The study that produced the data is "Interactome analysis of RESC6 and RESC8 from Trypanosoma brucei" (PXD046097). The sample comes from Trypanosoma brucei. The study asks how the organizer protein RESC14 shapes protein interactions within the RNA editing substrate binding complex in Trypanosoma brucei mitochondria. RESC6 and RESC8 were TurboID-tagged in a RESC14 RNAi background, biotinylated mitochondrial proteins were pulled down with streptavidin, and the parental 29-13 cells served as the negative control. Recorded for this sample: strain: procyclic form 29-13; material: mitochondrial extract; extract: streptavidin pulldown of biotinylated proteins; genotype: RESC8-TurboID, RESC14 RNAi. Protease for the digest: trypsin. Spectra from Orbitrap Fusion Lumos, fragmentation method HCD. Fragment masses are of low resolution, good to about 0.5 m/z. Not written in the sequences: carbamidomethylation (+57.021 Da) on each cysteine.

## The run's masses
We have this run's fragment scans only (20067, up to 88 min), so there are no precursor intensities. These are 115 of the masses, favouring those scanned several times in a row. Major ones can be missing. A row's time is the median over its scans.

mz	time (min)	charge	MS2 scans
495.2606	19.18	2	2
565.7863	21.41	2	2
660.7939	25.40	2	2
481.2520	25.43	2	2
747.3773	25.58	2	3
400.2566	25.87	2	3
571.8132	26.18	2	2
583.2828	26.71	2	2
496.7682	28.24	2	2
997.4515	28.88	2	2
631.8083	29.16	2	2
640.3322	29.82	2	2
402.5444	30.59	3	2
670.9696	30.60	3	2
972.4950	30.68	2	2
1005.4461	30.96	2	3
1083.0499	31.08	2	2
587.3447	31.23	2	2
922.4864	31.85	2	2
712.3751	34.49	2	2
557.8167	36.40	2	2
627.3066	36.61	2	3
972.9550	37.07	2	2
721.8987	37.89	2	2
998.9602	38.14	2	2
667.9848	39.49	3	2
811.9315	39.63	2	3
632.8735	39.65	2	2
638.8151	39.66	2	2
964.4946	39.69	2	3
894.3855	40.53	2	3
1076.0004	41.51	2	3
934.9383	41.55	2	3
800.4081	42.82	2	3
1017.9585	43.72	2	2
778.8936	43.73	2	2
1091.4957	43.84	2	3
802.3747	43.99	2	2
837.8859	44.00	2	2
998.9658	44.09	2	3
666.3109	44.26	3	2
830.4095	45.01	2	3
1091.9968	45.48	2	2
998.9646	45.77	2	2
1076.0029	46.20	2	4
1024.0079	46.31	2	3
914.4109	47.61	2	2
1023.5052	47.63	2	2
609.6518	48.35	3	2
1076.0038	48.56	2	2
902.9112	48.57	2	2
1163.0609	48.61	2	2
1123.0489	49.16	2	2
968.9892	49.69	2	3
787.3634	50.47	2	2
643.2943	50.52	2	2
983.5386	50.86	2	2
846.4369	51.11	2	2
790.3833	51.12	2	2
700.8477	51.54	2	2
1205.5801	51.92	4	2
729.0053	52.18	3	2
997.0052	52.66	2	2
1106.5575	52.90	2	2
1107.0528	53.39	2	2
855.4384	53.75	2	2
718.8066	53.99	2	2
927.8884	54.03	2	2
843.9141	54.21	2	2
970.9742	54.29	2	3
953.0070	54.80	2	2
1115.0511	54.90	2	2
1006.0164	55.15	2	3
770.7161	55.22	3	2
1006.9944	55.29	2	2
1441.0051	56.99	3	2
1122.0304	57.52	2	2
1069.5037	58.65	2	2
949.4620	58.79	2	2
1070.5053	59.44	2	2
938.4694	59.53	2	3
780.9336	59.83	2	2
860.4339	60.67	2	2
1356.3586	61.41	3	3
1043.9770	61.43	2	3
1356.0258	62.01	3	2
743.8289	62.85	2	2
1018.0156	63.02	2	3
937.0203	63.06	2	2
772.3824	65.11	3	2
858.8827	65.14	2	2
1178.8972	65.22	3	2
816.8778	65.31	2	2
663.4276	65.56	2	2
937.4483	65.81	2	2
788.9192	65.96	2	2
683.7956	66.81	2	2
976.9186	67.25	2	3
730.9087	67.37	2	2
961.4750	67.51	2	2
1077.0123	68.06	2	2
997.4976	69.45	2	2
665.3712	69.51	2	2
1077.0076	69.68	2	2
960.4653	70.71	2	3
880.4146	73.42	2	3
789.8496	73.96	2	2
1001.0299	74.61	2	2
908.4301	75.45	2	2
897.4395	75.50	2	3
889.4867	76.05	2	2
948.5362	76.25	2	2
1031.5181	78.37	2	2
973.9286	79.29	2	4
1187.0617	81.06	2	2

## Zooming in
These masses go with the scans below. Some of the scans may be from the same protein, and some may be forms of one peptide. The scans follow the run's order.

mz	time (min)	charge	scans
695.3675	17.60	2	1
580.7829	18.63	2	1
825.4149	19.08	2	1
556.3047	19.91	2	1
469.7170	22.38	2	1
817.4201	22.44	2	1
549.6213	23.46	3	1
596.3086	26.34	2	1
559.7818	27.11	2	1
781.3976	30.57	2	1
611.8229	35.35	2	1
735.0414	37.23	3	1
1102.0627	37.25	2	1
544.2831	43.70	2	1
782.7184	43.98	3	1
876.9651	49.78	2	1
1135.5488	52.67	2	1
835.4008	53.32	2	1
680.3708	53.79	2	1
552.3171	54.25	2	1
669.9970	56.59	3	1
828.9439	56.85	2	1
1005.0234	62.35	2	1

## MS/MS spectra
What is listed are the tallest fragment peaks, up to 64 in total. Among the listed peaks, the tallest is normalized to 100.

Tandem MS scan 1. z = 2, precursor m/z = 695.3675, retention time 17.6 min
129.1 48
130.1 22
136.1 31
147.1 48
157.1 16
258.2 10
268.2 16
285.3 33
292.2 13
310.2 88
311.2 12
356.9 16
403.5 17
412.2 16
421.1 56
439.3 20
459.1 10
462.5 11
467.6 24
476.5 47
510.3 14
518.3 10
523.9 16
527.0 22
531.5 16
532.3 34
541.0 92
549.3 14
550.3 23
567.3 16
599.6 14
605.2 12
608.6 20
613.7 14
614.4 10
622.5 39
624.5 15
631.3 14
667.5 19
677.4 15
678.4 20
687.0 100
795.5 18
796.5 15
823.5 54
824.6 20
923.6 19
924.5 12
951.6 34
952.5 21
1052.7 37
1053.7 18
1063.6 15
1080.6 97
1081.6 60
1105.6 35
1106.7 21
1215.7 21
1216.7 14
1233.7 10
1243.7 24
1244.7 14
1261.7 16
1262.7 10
Suggested sequence: RKPGANAQQEYK
Probability correct: 0.99
Close rivals: -
Source protein: Kinesin-like protein, putative (Tb11.01.2530, Q383K3)
Labelled peaks: b10 (1080.6), b10 2+ (541.0), y2 (310.2), b10 isotope (1081.6), b8 (823.5), y1 (147.1), a1 or y1-H2O (129.1), y8 2+ or b9 2+ (476.5), b11 2+ (622.5), y10 (1105.6), y8 (951.6), b2 (285.3), imm. Y (136.1), b11 (1243.7), y11-H2O or a11 (1215.7), y10 isotope (1106.7), y8 isotope (952.5), y5-NH3 or b7-NH3 (678.4), y3 or b4 (439.3), b8 isotope (824.6), a9 (923.6), a7 (667.5), a8 (795.5), y4 (567.3), b2-NH3 (268.2), b10-NH3 (1063.6), b6 (624.5), y5-H2O or b7-H2O (677.4), b5 (510.3), b11 isotope (1244.7), y4-H2O (549.3), y2-H2O (292.2), y11 (1233.7)

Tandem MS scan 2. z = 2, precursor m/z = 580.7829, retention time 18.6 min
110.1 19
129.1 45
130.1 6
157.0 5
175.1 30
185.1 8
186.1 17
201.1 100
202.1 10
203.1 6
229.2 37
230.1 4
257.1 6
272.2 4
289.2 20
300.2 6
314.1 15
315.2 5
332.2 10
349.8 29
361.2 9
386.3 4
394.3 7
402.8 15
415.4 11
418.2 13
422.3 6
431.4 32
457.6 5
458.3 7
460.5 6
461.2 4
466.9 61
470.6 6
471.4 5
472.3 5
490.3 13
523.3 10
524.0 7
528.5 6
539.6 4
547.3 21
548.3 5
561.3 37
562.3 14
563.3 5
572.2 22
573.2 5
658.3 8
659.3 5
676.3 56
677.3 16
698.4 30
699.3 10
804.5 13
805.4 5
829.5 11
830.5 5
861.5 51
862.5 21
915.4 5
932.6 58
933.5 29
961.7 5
Suggested sequence: DIAGKEEENR
Probability correct: 0.99
Close rivals: -
Source protein: Kinesin-like protein, putative (Tb11.01.2530, Q383K3)
Labelled peaks: a2 (201.1), y8 2+ (466.9), y8 (932.6), y5 (676.3), y7 (861.5), b2 (229.2), y7 2+ (431.4), y1 (175.1), y8 isotope (933.5), precursor-H2O 2+ (572.2), y4 (547.3), y7 isotope (862.5), y2 (289.2), y5 isotope (677.3), y6 2+ (402.8), y6 (804.5), y3 (418.2), y9 2+ (523.3), y5-H2O (658.3), b3 (300.2), y8-NH3 (915.4), y6 isotope (805.4), y4 isotope (548.3)

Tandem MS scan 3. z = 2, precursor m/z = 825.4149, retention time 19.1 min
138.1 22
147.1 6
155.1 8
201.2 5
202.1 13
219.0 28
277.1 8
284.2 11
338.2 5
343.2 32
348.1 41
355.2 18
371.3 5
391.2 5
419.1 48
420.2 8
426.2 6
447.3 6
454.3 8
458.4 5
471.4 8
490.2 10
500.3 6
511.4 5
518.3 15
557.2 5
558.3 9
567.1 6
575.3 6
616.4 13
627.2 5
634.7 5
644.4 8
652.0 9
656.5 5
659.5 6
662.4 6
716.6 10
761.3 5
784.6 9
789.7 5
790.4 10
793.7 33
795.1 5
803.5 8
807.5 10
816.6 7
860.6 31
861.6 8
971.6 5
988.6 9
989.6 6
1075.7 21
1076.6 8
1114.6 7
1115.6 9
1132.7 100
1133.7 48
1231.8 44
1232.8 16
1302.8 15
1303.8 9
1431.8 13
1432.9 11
Suggested sequence: AM[+15.9949]EAVGSQGGSTSKPVK
Probability correct: 0.99
Close rivals: -
Source protein: Peptidyl-prolyl cis-trans isomerase (Tb11.03.0250, Q387G2)
Labelled peaks: y12 (1132.7), y12 isotope (1133.7), b4 (419.1), y13 (1231.8), b3 (348.1), y3 (343.2), y9 (860.6), b2 (219.0), y11 (1075.7), y13 isotope (1232.8), y14 (1302.8), b5 (518.3), b2-NH3 (202.1), y13 2+ (616.4), y15 (1431.8), y15 isotope (1432.9), b8 (790.4), a5 (490.2), y15 2+ (716.6), y14 2+ (652.0), y14 isotope (1303.8), y10 (988.6), y12-NH3 (1115.6), y9 isotope (861.6), y4-NH3 (454.3), y11 isotope (1076.6), y8 (803.5), y4 (471.4), b7-H2O (644.4), b4 isotope (420.2), y12-H2O (1114.6), precursor-H2O 2+ (816.6), b5-H2O (500.3), y6 (659.5), b7 (662.4), y1 (147.1), b6 (575.3), y10 isotope (989.6), y12 2+ (567.1), y10-NH3 (971.6), b2-H2O (201.2), b6-H2O (557.2), a4 (391.2)

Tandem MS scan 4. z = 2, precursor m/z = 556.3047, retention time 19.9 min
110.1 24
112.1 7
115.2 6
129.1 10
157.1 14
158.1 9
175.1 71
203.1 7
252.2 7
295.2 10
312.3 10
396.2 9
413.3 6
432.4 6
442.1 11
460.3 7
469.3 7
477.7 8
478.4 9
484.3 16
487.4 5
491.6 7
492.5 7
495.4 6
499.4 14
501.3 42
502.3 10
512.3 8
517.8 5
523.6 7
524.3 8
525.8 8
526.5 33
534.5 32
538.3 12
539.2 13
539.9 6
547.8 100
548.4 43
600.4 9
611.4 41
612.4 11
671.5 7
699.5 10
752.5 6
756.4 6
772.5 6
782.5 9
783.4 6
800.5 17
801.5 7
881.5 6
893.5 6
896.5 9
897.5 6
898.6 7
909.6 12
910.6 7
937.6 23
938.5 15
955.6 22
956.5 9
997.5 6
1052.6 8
Suggested sequence: RGATDVVTHR
Probability correct: 0.99
Close rivals: -
Source protein: Enoyl-CoA hydratase/isomerase domain-containing protein (Tb11.01.1910, Q383R4)
Labelled peaks: precursor-H2O 2+ (547.8), y1 (175.1), b5 (501.3), y5 (611.4), imm. H (110.1), b9 (937.6), y9 (955.6), b8 (800.5), b5-NH3 (484.3), y1-H2O (157.1), a9 (909.6), y5 isotope (612.4), b7 (699.5), b5 isotope (502.3), y2 (312.3), y2-NH3 (295.2), a1 (129.1), y9 isotope (956.5), y3-NH3 (396.2), y9 2+ (478.4), b8-H2O (782.5), b6 (600.4), y4 (512.3), a7 (671.5), y8 (898.6), b8 isotope (801.5), y4-NH3 (495.4), y8-NH3 (881.5), a8 (772.5), y3 (413.3)

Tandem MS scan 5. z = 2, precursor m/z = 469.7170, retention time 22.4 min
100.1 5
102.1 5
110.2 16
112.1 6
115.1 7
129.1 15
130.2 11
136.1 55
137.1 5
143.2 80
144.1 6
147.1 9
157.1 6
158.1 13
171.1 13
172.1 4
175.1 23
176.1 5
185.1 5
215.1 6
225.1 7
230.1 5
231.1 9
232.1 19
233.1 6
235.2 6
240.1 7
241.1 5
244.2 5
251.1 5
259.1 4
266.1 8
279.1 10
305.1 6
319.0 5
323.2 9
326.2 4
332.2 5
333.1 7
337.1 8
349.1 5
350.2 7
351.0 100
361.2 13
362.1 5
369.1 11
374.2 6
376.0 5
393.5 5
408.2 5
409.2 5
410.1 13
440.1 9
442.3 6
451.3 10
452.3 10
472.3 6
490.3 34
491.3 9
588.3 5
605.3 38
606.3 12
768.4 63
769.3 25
Suggested sequence: AVYDEEGR
Probability correct: 0.99
Close rivals: -
Source protein: Enoyl-CoA hydratase/isomerase domain-containing protein (Tb11.01.1910, Q383R4)
Labelled peaks: a2 (143.2), y6 (768.4), imm. Y (136.1), y5 (605.3), y4 (490.3), y6 isotope (769.3), y1 (175.1), y2 (232.1), y3 (361.2), b2 (171.1), y1-NH3 (158.1), y5 isotope (606.3), y4 isotope (491.3), y4-H2O (472.3), y5-NH3 (588.3)

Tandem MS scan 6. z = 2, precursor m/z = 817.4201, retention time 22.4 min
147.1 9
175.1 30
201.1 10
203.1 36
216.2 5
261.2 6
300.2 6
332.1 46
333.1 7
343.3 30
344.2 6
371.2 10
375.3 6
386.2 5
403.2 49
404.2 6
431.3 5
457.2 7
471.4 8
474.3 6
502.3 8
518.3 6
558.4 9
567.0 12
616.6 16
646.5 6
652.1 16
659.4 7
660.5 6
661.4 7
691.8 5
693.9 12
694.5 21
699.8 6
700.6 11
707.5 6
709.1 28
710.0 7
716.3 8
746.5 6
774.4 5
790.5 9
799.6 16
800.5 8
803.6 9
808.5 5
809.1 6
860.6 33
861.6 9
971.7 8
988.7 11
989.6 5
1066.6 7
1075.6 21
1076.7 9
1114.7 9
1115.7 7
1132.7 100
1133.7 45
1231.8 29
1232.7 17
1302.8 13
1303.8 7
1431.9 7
Against scan 3, this peptide measures about 15.99 Da lighter. Recurring here: that scan's y11, y12, y12 2+, y13, y13 2+, y14, y14 2+ and y15. Moved by the same mass: that scan's b2 to 203.1, b3 to 332.1, b4 to 403.2, b5 to 502.3, b8 to 774.4.
Suggested sequence: AMEAVGSQGGSTSKPVK
Probability correct: 0.99
Close rivals: -
Source protein: Peptidyl-prolyl cis-trans isomerase (Tb11.03.0250, Q387G2)
Labelled peaks: y12 (1132.7), b4 (403.2), b3 (332.1), y12 isotope (1133.7), b2 (203.1), y9 (860.6), a2 (175.1), y3 (343.3), y13 (1231.8), y11 (1075.6), y13 isotope (1232.7), y13 2+ (616.6), y14 2+ (652.1), y14 (1302.8), y12 2+ (567.0), y10 (988.7), y5 (558.4), y9 isotope (861.6), y11 isotope (1076.7), y8 (803.6), y12-H2O (1114.7), y1 (147.1), b5 (502.3), y4 (471.4), y10-NH3 (971.7), y6 (659.4), y15 (1431.9), y14 isotope (1303.8), a5 (474.3), b4 isotope (404.2), y7 (746.5), a4 (375.3), y15-H2O 2+ (707.5), b8 (774.4), b4-NH3 (386.2), y10 isotope (989.6), precursor-H2O 2+ (808.5)

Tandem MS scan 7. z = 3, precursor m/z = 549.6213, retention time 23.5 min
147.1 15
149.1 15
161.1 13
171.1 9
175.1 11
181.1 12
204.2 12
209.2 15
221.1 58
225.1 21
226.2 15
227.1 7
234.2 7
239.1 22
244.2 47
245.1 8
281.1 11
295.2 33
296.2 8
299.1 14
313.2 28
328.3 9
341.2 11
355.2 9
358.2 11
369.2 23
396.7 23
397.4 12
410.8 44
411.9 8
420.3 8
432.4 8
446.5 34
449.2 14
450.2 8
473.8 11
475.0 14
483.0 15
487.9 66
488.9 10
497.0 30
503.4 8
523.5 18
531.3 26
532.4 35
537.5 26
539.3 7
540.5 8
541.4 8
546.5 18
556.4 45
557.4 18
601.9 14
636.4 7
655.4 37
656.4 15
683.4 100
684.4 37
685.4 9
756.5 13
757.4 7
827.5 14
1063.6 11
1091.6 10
Suggested sequence: [+42.0106]-SYRPHHATVPTNPK
Probability correct: 0.99
Close rivals: -
Source protein: Peptidyl-prolyl cis-trans isomerase (Tb11.03.0250, Q387G2)
Labelled peaks: b5 (683.4), b8-H2O 2+ (487.9), y2 (244.2), y5 (556.4), b6 2+ (410.8), b5 isotope (684.4), y6 (655.4), b7 2+ (446.5), b8 2+ (497.0), b9-H2O 2+ (537.5), b3 2+ (225.1), y5 isotope (557.4), b9 2+ (546.5), y1 (147.1), y9 2+ (483.0), y6 isotope (656.4), b3 (449.2), y8 (827.5), y7 (756.5), y3 (358.2), y3-NH3 (341.2), y9-H2O 2+ (473.8), b9 (1091.6), y6 2+ (328.3), y7 isotope (757.4), b11-H2O 2+ (636.4), y5-NH3 (539.3)

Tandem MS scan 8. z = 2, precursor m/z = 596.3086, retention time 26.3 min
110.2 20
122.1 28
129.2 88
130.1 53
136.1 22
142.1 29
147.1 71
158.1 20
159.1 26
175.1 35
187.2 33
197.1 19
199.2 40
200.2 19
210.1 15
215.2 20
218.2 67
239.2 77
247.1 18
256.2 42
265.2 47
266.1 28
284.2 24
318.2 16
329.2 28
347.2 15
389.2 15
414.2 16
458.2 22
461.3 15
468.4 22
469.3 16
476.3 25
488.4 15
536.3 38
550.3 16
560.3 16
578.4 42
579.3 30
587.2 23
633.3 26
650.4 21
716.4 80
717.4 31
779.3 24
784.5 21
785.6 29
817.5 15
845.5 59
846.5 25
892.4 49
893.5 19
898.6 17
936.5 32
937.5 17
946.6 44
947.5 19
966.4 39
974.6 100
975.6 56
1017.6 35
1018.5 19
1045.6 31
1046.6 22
Suggested sequence: VRPFTDEEAK
Probability correct: 0.99
Close rivals: -
Source protein: Kinesin-like protein, putative (Tb11.01.2530, Q383K3)
Labelled peaks: b8 (974.6), y1-H2O (129.2), b6 (716.4), b2-NH3 (239.2), y1 (147.1), y2 (218.2), b7 (845.5), b8 isotope (975.6), b2 (256.2), y8 (936.5), b9 (1045.6), b6 isotope (717.4), y4 (476.3), b7 isotope (846.5), b9 isotope (1046.6), y8 isotope (937.5), y3 (347.2), a7 (817.5)

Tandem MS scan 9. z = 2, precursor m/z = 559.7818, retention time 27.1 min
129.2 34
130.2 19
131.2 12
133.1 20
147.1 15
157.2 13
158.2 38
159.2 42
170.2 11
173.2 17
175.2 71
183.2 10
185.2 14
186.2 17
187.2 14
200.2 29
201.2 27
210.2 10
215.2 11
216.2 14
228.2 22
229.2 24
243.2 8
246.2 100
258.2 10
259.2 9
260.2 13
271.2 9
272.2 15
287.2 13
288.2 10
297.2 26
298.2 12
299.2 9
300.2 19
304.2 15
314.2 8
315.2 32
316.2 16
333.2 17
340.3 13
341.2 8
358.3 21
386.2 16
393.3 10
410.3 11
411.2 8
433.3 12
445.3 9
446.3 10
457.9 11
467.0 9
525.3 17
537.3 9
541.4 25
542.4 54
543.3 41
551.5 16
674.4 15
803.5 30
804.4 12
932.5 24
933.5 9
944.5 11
Suggested sequence: WEEIKEER
Probability correct: 0.99
Close rivals: -
Source protein: Enoyl-CoA hydratase/isomerase domain-containing protein (Tb11.01.1910, Q383R4)
Labelled peaks: y1 (175.2), y1-NH3 (158.2), y6 (803.5), y7 (932.5), y2 (304.2), y5 (674.4), y1-H2O (157.2), y2-NH3 (287.2), y6 isotope (804.4), y3 (433.3), b7 (944.5), y7 isotope (933.5), y7 2+ (467.0), b3 (445.3)

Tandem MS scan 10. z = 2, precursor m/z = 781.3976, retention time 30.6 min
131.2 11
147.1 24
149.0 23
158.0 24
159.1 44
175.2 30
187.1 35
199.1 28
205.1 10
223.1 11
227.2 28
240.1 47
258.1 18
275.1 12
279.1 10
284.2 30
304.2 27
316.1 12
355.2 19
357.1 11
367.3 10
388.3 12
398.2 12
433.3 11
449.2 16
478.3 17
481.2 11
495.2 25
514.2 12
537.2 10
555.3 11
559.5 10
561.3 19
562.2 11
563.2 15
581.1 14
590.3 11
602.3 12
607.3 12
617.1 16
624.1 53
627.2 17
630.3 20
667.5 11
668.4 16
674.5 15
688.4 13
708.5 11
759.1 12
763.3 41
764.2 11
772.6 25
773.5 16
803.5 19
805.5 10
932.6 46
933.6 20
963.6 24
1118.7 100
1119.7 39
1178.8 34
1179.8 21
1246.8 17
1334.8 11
Against scan 9, the neutral mass is about 443.23 Da heavier. The peaks in common include that scan's y1, y2, y3, y5, y6 and y7. Moved by the same mass, divided by the ion's charge: that scan's y7 2+ to 688.4 (y10 2+ here).
Suggested sequence: SVEKWEEIKEER
Probability correct: 0.99
Close rivals: -
Source protein: Enoyl-CoA hydratase/isomerase domain-containing protein (Tb11.01.1910, Q383R4)
Labelled peaks: y8 (1118.7), y9 2+ (624.1), y7 (932.6), imm. W (159.1), y8 isotope (1119.7), b2 (187.1), y1 (175.2), y2 (304.2), precursor-H2O 2+ (772.6), y7 isotope (933.6), b5 (630.3), y4 (561.3), y6 (803.5), y9 (1246.8), y5 (674.5), y10 2+ (688.4), b3 (316.1), a5 (602.3), y3 (433.3)

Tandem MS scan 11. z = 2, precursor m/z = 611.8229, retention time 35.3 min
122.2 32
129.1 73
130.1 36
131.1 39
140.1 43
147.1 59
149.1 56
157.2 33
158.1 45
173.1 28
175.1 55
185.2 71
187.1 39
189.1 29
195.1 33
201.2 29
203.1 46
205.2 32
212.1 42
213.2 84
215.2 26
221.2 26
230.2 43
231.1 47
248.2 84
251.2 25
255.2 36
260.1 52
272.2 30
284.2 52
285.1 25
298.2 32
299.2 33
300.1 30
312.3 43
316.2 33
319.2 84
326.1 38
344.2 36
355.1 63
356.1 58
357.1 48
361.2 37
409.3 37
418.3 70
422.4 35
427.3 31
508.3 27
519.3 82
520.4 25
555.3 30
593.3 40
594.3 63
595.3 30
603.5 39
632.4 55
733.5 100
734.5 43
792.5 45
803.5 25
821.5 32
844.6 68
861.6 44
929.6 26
Suggested sequence: ETMQTLTVATK
Probability correct: 0.99
Close rivals: -
Source protein: Kinesin-like protein, putative (Tb11.01.2530, Q383K3)
Labelled peaks: y7 (733.5), b2-H2O (213.2), y3 (319.2), y2 (248.2), y5 (519.3), y1-H2O (129.1), y4 (418.3), y1 (147.1), y6 (632.4), y5 2+ (260.1), b2 (231.1), a2 (203.1), y8 (861.6), y7 isotope (734.5), b3-H2O (344.2), y5 isotope (520.4), y5-H2O 2+ (251.2)

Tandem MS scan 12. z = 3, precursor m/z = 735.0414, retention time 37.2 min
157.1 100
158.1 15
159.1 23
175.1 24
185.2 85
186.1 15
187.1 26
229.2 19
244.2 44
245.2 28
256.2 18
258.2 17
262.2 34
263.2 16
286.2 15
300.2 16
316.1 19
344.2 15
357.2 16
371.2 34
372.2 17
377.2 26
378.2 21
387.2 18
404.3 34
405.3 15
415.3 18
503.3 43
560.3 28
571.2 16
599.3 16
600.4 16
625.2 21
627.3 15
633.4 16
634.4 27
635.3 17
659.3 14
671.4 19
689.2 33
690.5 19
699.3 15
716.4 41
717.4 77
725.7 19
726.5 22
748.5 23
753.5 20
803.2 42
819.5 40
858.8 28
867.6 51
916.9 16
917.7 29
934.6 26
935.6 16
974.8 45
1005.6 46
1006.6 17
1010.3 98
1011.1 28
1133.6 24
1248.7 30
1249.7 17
Suggested sequence: ALADVEVEKDKADANMVAASR
Probability correct: 0.99
Close rivals: -
Source protein: Kinesin-like protein, putative (Tb11.01.2530, Q383K3)
Labelled peaks: a2 or y1-H2O (157.1), y19 2+ (1010.3), b2 (185.2), y16 2+ (867.6), y10 (1005.6), y18 2+ (974.8), y2-H2O (244.2), y5 (503.3), y15 2+ (803.2), y8 (819.5), b4 (371.2), y4 (404.3), y2 (262.2), y13 2+ (689.2), y12 (1248.7), y6 (634.4), y9 (934.6), y1 (175.1), y11 (1133.6), y7 (748.5), y12 2+ (625.2), y14 2+ (753.5), y4-NH3 (387.2), b3 (256.2), y10 isotope (1006.6), y12 isotope (1249.7), y17 2+ (916.9), y9 isotope (935.6), b6 (599.3)

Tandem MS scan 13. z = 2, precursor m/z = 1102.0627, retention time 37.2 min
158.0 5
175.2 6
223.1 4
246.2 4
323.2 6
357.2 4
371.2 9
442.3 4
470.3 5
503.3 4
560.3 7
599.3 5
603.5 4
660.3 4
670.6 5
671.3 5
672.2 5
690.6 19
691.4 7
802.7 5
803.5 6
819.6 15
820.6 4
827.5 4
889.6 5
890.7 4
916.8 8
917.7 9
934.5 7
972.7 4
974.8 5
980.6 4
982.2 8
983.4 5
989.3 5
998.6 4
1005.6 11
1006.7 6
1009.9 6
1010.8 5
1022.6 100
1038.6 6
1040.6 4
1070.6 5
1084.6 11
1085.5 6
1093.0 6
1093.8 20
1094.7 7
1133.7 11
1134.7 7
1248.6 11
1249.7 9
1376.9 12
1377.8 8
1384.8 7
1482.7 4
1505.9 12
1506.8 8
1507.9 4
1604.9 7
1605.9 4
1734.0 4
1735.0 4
Same neutral mass as scan 12, at another charge and at about the same time. Shared peaks include that scan's b6, y1, y8, y9, y10, y11, y12 and y18 2+.
Suggested sequence: ALADVEVEKDKADANMVAASR
Probability correct: 0.99
Close rivals: -
Source protein: Kinesin-like protein, putative (Tb11.01.2530, Q383K3)
Labelled peaks: y8 (819.6), y14 (1505.9), y13 (1376.9), y12 (1248.6), y10 (1005.6), y11 (1133.7), b4 (371.2), y12 isotope (1249.7), y13 isotope (1377.8), y14 isotope (1506.8), y11 isotope (1134.7), y9 (934.5), y15 (1604.9), b13 (1384.8), y1 (175.2), y10 isotope (1006.7), b6 (599.3), y18 2+ (974.8), b10 (1070.6), y1-NH3 (158.0), a7 (670.6), b5 (470.3), a5 (442.3), y16 isotope (1735.0), y8 isotope (820.6), y16 (1734.0), b8 (827.5), y15 isotope (1605.9)

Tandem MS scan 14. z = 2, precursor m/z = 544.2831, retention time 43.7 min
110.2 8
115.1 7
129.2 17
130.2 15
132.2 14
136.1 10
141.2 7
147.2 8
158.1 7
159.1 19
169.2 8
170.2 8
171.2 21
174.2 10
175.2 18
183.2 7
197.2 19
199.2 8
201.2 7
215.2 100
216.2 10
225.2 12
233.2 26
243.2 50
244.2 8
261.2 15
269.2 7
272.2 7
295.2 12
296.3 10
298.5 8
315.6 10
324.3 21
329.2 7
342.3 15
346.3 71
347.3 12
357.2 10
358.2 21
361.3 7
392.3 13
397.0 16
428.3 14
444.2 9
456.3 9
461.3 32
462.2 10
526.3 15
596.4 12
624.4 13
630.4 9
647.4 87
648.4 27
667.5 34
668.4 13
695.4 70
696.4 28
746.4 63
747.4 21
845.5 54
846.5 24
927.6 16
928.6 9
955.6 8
Suggested sequence: EIVVWDGNR
Probability correct: 0.99
Close rivals: -
Source protein: Kinesin-like protein, putative (Tb11.01.2530, Q383K3)
Labelled peaks: a2 (215.2), y5 (647.4), y3 (346.3), y6 (746.4), y7 (845.5), b2 (243.2), y4 (461.3), y5 isotope (648.4), y7 isotope (846.5), b3-H2O (324.3), y6 isotope (747.4), imm. W (159.1), y1 (175.2), b3 (342.3), b2-H2O (225.2), y4 isotope (462.2), y4-NH3 (444.2), y1-NH3 (158.1), y2-NH3 (272.2), y3-NH3 (329.2)

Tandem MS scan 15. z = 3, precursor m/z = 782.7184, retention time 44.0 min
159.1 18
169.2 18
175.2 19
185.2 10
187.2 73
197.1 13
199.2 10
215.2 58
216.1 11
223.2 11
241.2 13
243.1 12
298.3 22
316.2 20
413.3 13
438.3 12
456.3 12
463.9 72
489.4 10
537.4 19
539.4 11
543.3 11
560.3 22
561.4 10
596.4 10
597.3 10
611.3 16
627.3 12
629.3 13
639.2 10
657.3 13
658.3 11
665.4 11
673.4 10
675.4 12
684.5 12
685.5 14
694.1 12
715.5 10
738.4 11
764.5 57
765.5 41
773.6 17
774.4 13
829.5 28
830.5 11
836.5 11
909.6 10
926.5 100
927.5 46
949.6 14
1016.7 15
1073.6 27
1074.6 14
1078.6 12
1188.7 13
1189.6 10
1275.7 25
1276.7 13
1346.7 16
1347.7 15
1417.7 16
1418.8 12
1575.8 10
Suggested sequence: TLTPVTSASAAASDFPGGSNTTHR
Probability correct: 0.99
Close rivals: -
Source protein: Kinesin, putative (Tb07.2F2.620, Q57VI2)
Labelled peaks: y9 (926.5), a2 (187.2), y9 2+ (463.9), b2 (215.2), y9 isotope (927.5), y8 (829.5), y10 (1073.6), y12 (1275.7), b3-H2O (298.3), b3 (316.2), y1 (175.2), y10 2+ (537.4), y5-NH3 (611.3), y14 (1417.7), y13 (1346.7), y13 isotope (1347.7), y10 isotope (1074.6), y11 (1188.7), b2-H2O (197.1), y12 isotope (1276.7), y3 (413.3), y14 isotope (1418.8), y8 isotope (830.5), y11 isotope (1189.6), y6 (715.5), y16 (1575.8)

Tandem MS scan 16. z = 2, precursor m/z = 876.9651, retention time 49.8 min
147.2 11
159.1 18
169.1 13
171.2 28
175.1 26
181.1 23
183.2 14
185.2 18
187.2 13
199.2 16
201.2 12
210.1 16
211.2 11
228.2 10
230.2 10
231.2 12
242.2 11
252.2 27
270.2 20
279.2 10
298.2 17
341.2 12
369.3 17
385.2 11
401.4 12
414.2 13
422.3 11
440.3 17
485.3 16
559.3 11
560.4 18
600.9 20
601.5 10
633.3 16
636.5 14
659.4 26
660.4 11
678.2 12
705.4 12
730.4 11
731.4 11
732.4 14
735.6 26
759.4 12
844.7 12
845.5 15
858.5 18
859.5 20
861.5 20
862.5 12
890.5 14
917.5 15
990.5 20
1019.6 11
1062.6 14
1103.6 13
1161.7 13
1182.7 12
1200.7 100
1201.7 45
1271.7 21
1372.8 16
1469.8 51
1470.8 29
Suggested sequence: VAIPTAPLESDEINGAR
Probability correct: 0.99
Close rivals: -
Source protein: Kinesin, putative (Tb07.2F2.620, Q57VI2)
Labelled peaks: y11 (1200.7), y14 (1469.8), y11 isotope (1201.7), y14 isotope (1470.8), b2 (171.2), y6 (659.4), y1 (175.1), y12 (1271.7), y9 (990.5), y11 2+ (600.9), y8 (861.5), y13 (1372.8), y12 2+ (636.5), y10 (1103.6), y11-H2O (1182.7), y8 isotope (862.5), y6 isotope (660.4), y2-H2O (228.2)

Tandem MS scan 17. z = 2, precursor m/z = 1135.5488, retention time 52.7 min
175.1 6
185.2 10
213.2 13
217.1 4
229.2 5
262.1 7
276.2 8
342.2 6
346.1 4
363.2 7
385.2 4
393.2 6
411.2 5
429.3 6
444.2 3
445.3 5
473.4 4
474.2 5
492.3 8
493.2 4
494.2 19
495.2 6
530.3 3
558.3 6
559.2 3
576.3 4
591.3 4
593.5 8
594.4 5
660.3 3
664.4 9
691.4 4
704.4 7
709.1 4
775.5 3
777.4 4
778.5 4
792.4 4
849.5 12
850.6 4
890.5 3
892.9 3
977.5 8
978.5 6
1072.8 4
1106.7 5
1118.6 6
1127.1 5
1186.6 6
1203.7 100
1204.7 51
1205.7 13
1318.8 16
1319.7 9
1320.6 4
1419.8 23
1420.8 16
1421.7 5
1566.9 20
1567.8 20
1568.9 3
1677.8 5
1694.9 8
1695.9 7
Suggested sequence: IVESFQFTDPEQGQAVTMSR
Probability correct: 0.99
Close rivals: -
Source protein: Kinesin-like protein, putative (Tb11.01.2530, Q383K3)
Labelled peaks: y11 (1203.7), y11 isotope (1204.7), y13 (1419.8), y14 (1566.9), y14 isotope (1567.8), y4 (494.2), y12 (1318.8), y13 isotope (1420.8), b2 (213.2), y8 (849.5), a2 (185.2), y6 (664.4), y12 isotope (1319.7), y9 (977.5), y5 (593.5), y15 (1694.9), y2 (262.1), y15 isotope (1695.9), b6 (704.4), y11-NH3 (1186.6), y3 (393.2), y1 (175.1), b3 (342.2), b4 (429.3), y9 isotope (978.5), y4 isotope (495.2), b5-H2O (558.3), y10 (1106.7), b4-H2O (411.2), y8 isotope (850.6), y7 (792.4)

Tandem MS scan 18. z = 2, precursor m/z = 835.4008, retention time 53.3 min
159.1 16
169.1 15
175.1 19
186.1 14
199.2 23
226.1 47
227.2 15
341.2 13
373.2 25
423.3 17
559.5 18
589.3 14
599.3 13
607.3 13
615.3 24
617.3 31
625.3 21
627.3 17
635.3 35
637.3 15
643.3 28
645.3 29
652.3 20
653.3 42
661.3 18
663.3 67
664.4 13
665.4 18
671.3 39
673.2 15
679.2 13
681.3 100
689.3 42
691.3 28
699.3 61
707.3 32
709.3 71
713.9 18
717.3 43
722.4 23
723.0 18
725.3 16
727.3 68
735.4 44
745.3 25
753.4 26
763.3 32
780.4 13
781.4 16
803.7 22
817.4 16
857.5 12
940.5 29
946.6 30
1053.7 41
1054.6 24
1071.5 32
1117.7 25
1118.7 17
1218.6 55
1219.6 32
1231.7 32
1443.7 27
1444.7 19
Suggested sequence: IIPQFMCQGGDFTR
Probability correct: 0.98
Close rivals: -
Source protein: Peptidyl-prolyl cis-trans isomerase (Tb11.03.0250, Q387G2)
Labelled peaks: y10 (1218.6), y10 isotope (1219.6), y9 (1071.5), y8 (940.5), y12 (1443.7), a2 (199.2), y12 2+ (722.4), y6 (652.3), y12 isotope (1444.7), y1 (175.1), y3 (423.3), y7 (780.4), b5 (599.3)

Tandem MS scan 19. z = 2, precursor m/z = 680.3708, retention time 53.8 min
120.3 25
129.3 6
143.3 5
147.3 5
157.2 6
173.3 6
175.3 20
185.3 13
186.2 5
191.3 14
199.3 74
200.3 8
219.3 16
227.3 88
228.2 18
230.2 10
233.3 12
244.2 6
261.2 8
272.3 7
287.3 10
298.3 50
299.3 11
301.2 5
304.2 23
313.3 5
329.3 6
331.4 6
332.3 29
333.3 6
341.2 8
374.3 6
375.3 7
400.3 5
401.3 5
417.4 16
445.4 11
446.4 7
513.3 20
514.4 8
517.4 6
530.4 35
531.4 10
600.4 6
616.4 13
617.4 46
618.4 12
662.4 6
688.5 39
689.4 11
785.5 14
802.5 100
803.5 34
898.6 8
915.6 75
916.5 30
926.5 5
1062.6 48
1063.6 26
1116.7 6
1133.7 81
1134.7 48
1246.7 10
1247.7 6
Suggested sequence: ILAFLNASPEER
Probability correct: 0.99
Close rivals: -
Source protein: Kinesin-like protein, putative (Tb11.01.2530, Q383K3)
Labelled peaks: y7 (802.5), b2 (227.3), y10 (1133.7), y8 (915.6), a2 (199.3), b3 (298.3), y10 isotope (1134.7), y9 (1062.6), y5 (617.4), y6 (688.5), y4 (530.4), y7 isotope (803.5), y8 isotope (916.5), y9 isotope (1063.6), imm. F (120.3), y2 (304.2), y1 (175.3), y4-NH3 (513.3), a4 (417.4), y7-NH3 (785.5), y5 isotope (618.4), b4 (445.4), y6 isotope (689.4), y11 (1246.7), y4 isotope (531.4), y2-NH3 (287.3), y4-NH3 isotope (514.4), y8-NH3 (898.6), y1-H2O (157.2), y5-NH3 (600.4), y10-NH3 (1116.7), y11 isotope (1247.7)

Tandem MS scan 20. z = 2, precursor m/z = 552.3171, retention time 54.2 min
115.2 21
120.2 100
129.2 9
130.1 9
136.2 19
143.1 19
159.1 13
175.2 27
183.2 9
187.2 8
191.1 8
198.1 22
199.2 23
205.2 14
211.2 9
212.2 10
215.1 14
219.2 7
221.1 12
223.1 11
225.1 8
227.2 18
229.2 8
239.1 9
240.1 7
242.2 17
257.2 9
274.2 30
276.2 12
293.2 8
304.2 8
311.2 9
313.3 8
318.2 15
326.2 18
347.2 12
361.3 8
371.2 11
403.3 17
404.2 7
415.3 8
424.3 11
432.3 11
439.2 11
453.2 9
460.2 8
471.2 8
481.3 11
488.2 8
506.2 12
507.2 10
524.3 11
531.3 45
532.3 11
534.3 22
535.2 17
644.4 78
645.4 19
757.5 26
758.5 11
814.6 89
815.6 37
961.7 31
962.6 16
Suggested sequence: AAFGLLQEVR
Probability correct: 0.99
Close rivals: -
Source protein: Enoyl-CoA hydratase/isomerase domain-containing protein (Tb11.01.1910, Q383R4)
Labelled peaks: imm. F (120.2), y7 (814.6), y5 (644.4), y4 (531.3), y7 isotope (815.6), y8 (961.7), y2 (274.2), y1 (175.2), y6 (757.5), a2 (115.2), y5 isotope (645.4), b2 (143.1), y3 (403.3), y8 isotope (962.6), b4 (347.2), y4 isotope (532.3), y6 isotope (758.5), y8 2+ (481.3), a5 (432.3), y2-NH3 (257.2), b5 (460.2)

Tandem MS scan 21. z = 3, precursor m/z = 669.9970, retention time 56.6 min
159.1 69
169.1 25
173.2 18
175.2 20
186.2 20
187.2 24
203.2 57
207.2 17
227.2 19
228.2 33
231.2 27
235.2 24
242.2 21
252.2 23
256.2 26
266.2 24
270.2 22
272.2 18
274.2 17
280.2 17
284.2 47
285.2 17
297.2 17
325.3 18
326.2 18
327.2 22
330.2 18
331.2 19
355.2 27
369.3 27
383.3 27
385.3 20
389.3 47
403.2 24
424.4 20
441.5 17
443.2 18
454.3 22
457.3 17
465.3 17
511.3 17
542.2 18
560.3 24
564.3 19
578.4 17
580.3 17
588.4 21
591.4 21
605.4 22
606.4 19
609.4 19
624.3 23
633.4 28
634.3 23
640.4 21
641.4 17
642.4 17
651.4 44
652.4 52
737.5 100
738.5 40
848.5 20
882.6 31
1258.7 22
Suggested sequence: VMWSFVDDYQPSAVVHK
Probability correct: 0.90
Close rivals: -
Source protein: Kinesin-like protein, putative (Tb11.01.2530, Q383K3)
Labelled peaks: y7 (737.5), imm. W (159.1), a2 (203.2), y2 (284.2), a3 (389.3), b5 (651.4), y7 isotope (738.5), b5-H2O (633.4), y3 (383.3), y7 2+ (369.3), b2 (231.2), y2-H2O (266.2), y11 (1258.7), y6 (640.4)

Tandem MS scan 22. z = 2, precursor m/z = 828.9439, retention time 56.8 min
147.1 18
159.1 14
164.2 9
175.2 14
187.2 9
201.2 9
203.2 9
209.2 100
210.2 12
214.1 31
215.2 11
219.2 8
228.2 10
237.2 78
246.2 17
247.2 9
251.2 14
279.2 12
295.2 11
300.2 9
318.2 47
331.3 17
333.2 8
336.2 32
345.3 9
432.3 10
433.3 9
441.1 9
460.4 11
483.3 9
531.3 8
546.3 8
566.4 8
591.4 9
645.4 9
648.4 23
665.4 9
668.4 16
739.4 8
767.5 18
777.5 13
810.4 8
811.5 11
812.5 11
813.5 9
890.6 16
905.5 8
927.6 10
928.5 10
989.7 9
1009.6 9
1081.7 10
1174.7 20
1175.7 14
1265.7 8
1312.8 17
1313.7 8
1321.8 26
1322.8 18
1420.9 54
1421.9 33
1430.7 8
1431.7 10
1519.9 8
Suggested sequence: HVVFGQVLEGMDVVK
Probability correct: 0.99
Close rivals: -
Source protein: Peptidyl-prolyl cis-trans isomerase (Tb11.03.0250, Q387G2)
Labelled peaks: a2 (209.2), b2 (237.2), y13 (1420.9), b3-H2O (318.2), y13 isotope (1421.9), b3 (336.2), y12 (1321.8), y6 (648.4), y11 (1174.7), b7 (767.5), y1 (147.1), y12 isotope (1322.8), y2 (246.2), b12 (1312.8), b6 (668.4), y8 (890.6), y11 isotope (1175.7), y7 (777.5), y4 (460.4), y2-H2O (228.2), b4 (483.3), b9 (1009.6), y9 (989.7), y3 (345.3), y5 (591.4), b12 isotope (1313.7), y14 (1519.9), b2-H2O (219.2)

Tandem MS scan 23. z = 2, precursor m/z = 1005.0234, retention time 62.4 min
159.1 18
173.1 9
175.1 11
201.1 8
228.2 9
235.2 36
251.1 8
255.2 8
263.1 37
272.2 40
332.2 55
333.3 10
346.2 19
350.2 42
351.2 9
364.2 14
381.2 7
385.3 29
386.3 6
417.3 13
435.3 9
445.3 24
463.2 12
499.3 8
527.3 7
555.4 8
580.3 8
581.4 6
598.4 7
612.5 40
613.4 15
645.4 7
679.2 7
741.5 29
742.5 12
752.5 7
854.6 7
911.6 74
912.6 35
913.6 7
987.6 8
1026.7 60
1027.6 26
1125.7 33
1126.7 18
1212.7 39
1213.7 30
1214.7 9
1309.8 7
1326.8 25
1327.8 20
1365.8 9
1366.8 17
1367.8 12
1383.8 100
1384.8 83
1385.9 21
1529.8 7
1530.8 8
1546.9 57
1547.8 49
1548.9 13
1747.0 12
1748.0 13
Suggested sequence: VYSLYGNSVDGLEGGILPR
Probability correct: 0.99
Close rivals: -
Source protein: Kinesin-like protein, putative (Tb11.01.2530, Q383K3)
Labelled peaks: y14 (1383.8), y14 isotope (1384.8), y9 (911.6), y10 (1026.7), y15 (1546.9), b3-H2O (332.2), y15 isotope (1547.8), b3 (350.2), y2 (272.2), y6 (612.5), y12 (1212.7), b2 (263.1), a2 (235.2), y9 isotope (912.6), y11 (1125.7), y12 isotope (1213.7), y3 (385.3), y7 (741.5), y10 isotope (1027.6), y13 (1326.8), b4-H2O (445.3), y13 isotope (1327.8), y11 isotope (1126.7), y14-NH3 (1366.8), y6 isotope (613.4), y17 isotope (1748.0), y7 isotope (742.5), b4 (463.2), y17 (1747.0), y14-NH3 isotope (1367.8), y1 (175.1), b3 isotope (351.2), y14-H2O (1365.8), a4 (435.3), y5 (555.4), y15-NH3 isotope (1530.8), y2-NH3 (255.2), y8 (854.6), y15-NH3 (1529.8), a5 (598.4), y13-NH3 (1309.8), y3 isotope (386.3)

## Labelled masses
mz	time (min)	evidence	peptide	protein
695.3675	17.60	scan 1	RKPGANAQQEYK	Kinesin-like protein, putative (Q383K3)
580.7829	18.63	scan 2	DIAGKEEENR	Kinesin-like protein, putative (Q383K3)
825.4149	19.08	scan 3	AM[+15.9949]EAVGSQGGSTSKPVK	Peptidyl-prolyl cis-trans isomerase (Q387G2)
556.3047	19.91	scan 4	RGATDVVTHR	Enoyl-CoA hydratase/isomerase domain-containing protein (Q383R4)
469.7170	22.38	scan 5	AVYDEEGR	Enoyl-CoA hydratase/isomerase domain-containing protein (Q383R4)
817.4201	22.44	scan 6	AMEAVGSQGGSTSKPVK	Peptidyl-prolyl cis-trans isomerase (Q387G2)
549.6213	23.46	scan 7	[+42.0106]-SYRPHHATVPTNPK	Peptidyl-prolyl cis-trans isomerase (Q387G2)
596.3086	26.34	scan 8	VRPFTDEEAK	Kinesin-like protein, putative (Q383K3)
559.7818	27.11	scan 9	WEEIKEER	Enoyl-CoA hydratase/isomerase domain-containing protein (Q383R4)
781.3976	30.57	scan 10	SVEKWEEIKEER	Enoyl-CoA hydratase/isomerase domain-containing protein (Q383R4)
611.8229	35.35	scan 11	ETMQTLTVATK	Kinesin-like protein, putative (Q383K3)
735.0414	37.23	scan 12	ALADVEVEKDKADANMVAASR	Kinesin-like protein, putative (Q383K3)
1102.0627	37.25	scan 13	ALADVEVEKDKADANMVAASR	Kinesin-like protein, putative (Q383K3)
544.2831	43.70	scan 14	EIVVWDGNR	Kinesin-like protein, putative (Q383K3)
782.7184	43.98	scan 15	TLTPVTSASAAASDFPGGSNTTHR	Tb07.2F2.620
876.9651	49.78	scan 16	VAIPTAPLESDEINGAR	Tb07.2F2.620
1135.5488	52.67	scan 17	IVESFQFTDPEQGQAVTMSR	Kinesin-like protein, putative (Q383K3)
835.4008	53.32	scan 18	IIPQFMCQGGDFTR	Peptidyl-prolyl cis-trans isomerase (Q387G2)
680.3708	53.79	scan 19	ILAFLNASPEER	Kinesin-like protein, putative (Q383K3)
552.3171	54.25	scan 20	AAFGLLQEVR	Enoyl-CoA hydratase/isomerase domain-containing protein (Q383R4)
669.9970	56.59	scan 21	VMWSFVDDYQPSAVVHK	Kinesin-like protein, putative (Q383K3)
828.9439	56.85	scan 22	HVVFGQVLEGMDVVK	Peptidyl-prolyl cis-trans isomerase (Q387G2)
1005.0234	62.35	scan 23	VYSLYGNSVDGLEGGILPR	Kinesin-like protein, putative (Q383K3)

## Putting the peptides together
- Scans 1, 2, 8, 11, 12, 13, 14, 17, 19, 21 and 23: 10 peptides of Kinesin-like protein, putative (Tb11.01.2530, Q383K3). These scans cover residues 15-24, 35-43, 67-83, 118-136, 177-188, 237-256, 328-338, 444-464, 507-518 and 590-599 of its 617 residues.
- Scans 3, 6, 7, 18 and 22: 4 peptides of Peptidyl-prolyl cis-trans isomerase (Tb11.03.0250, Q387G2). These scans cover residues 2-15, 66-79 and 139-170 of its 177 residues.
- Scans 4, 5, 9, 10 and 20: 5 peptides of Enoyl-CoA hydratase/isomerase domain-containing protein (Tb11.01.1910, Q383R4). These scans cover residues 642-651, 814-823, 864-875 and 1035-1042 of its 1211 residues.
- Scans 15 and 16: 2 peptides of Kinesin, putative (Tb07.2F2.620, Q57VI2). These scans cover residues 425-441 and 605-628 of its 891 residues.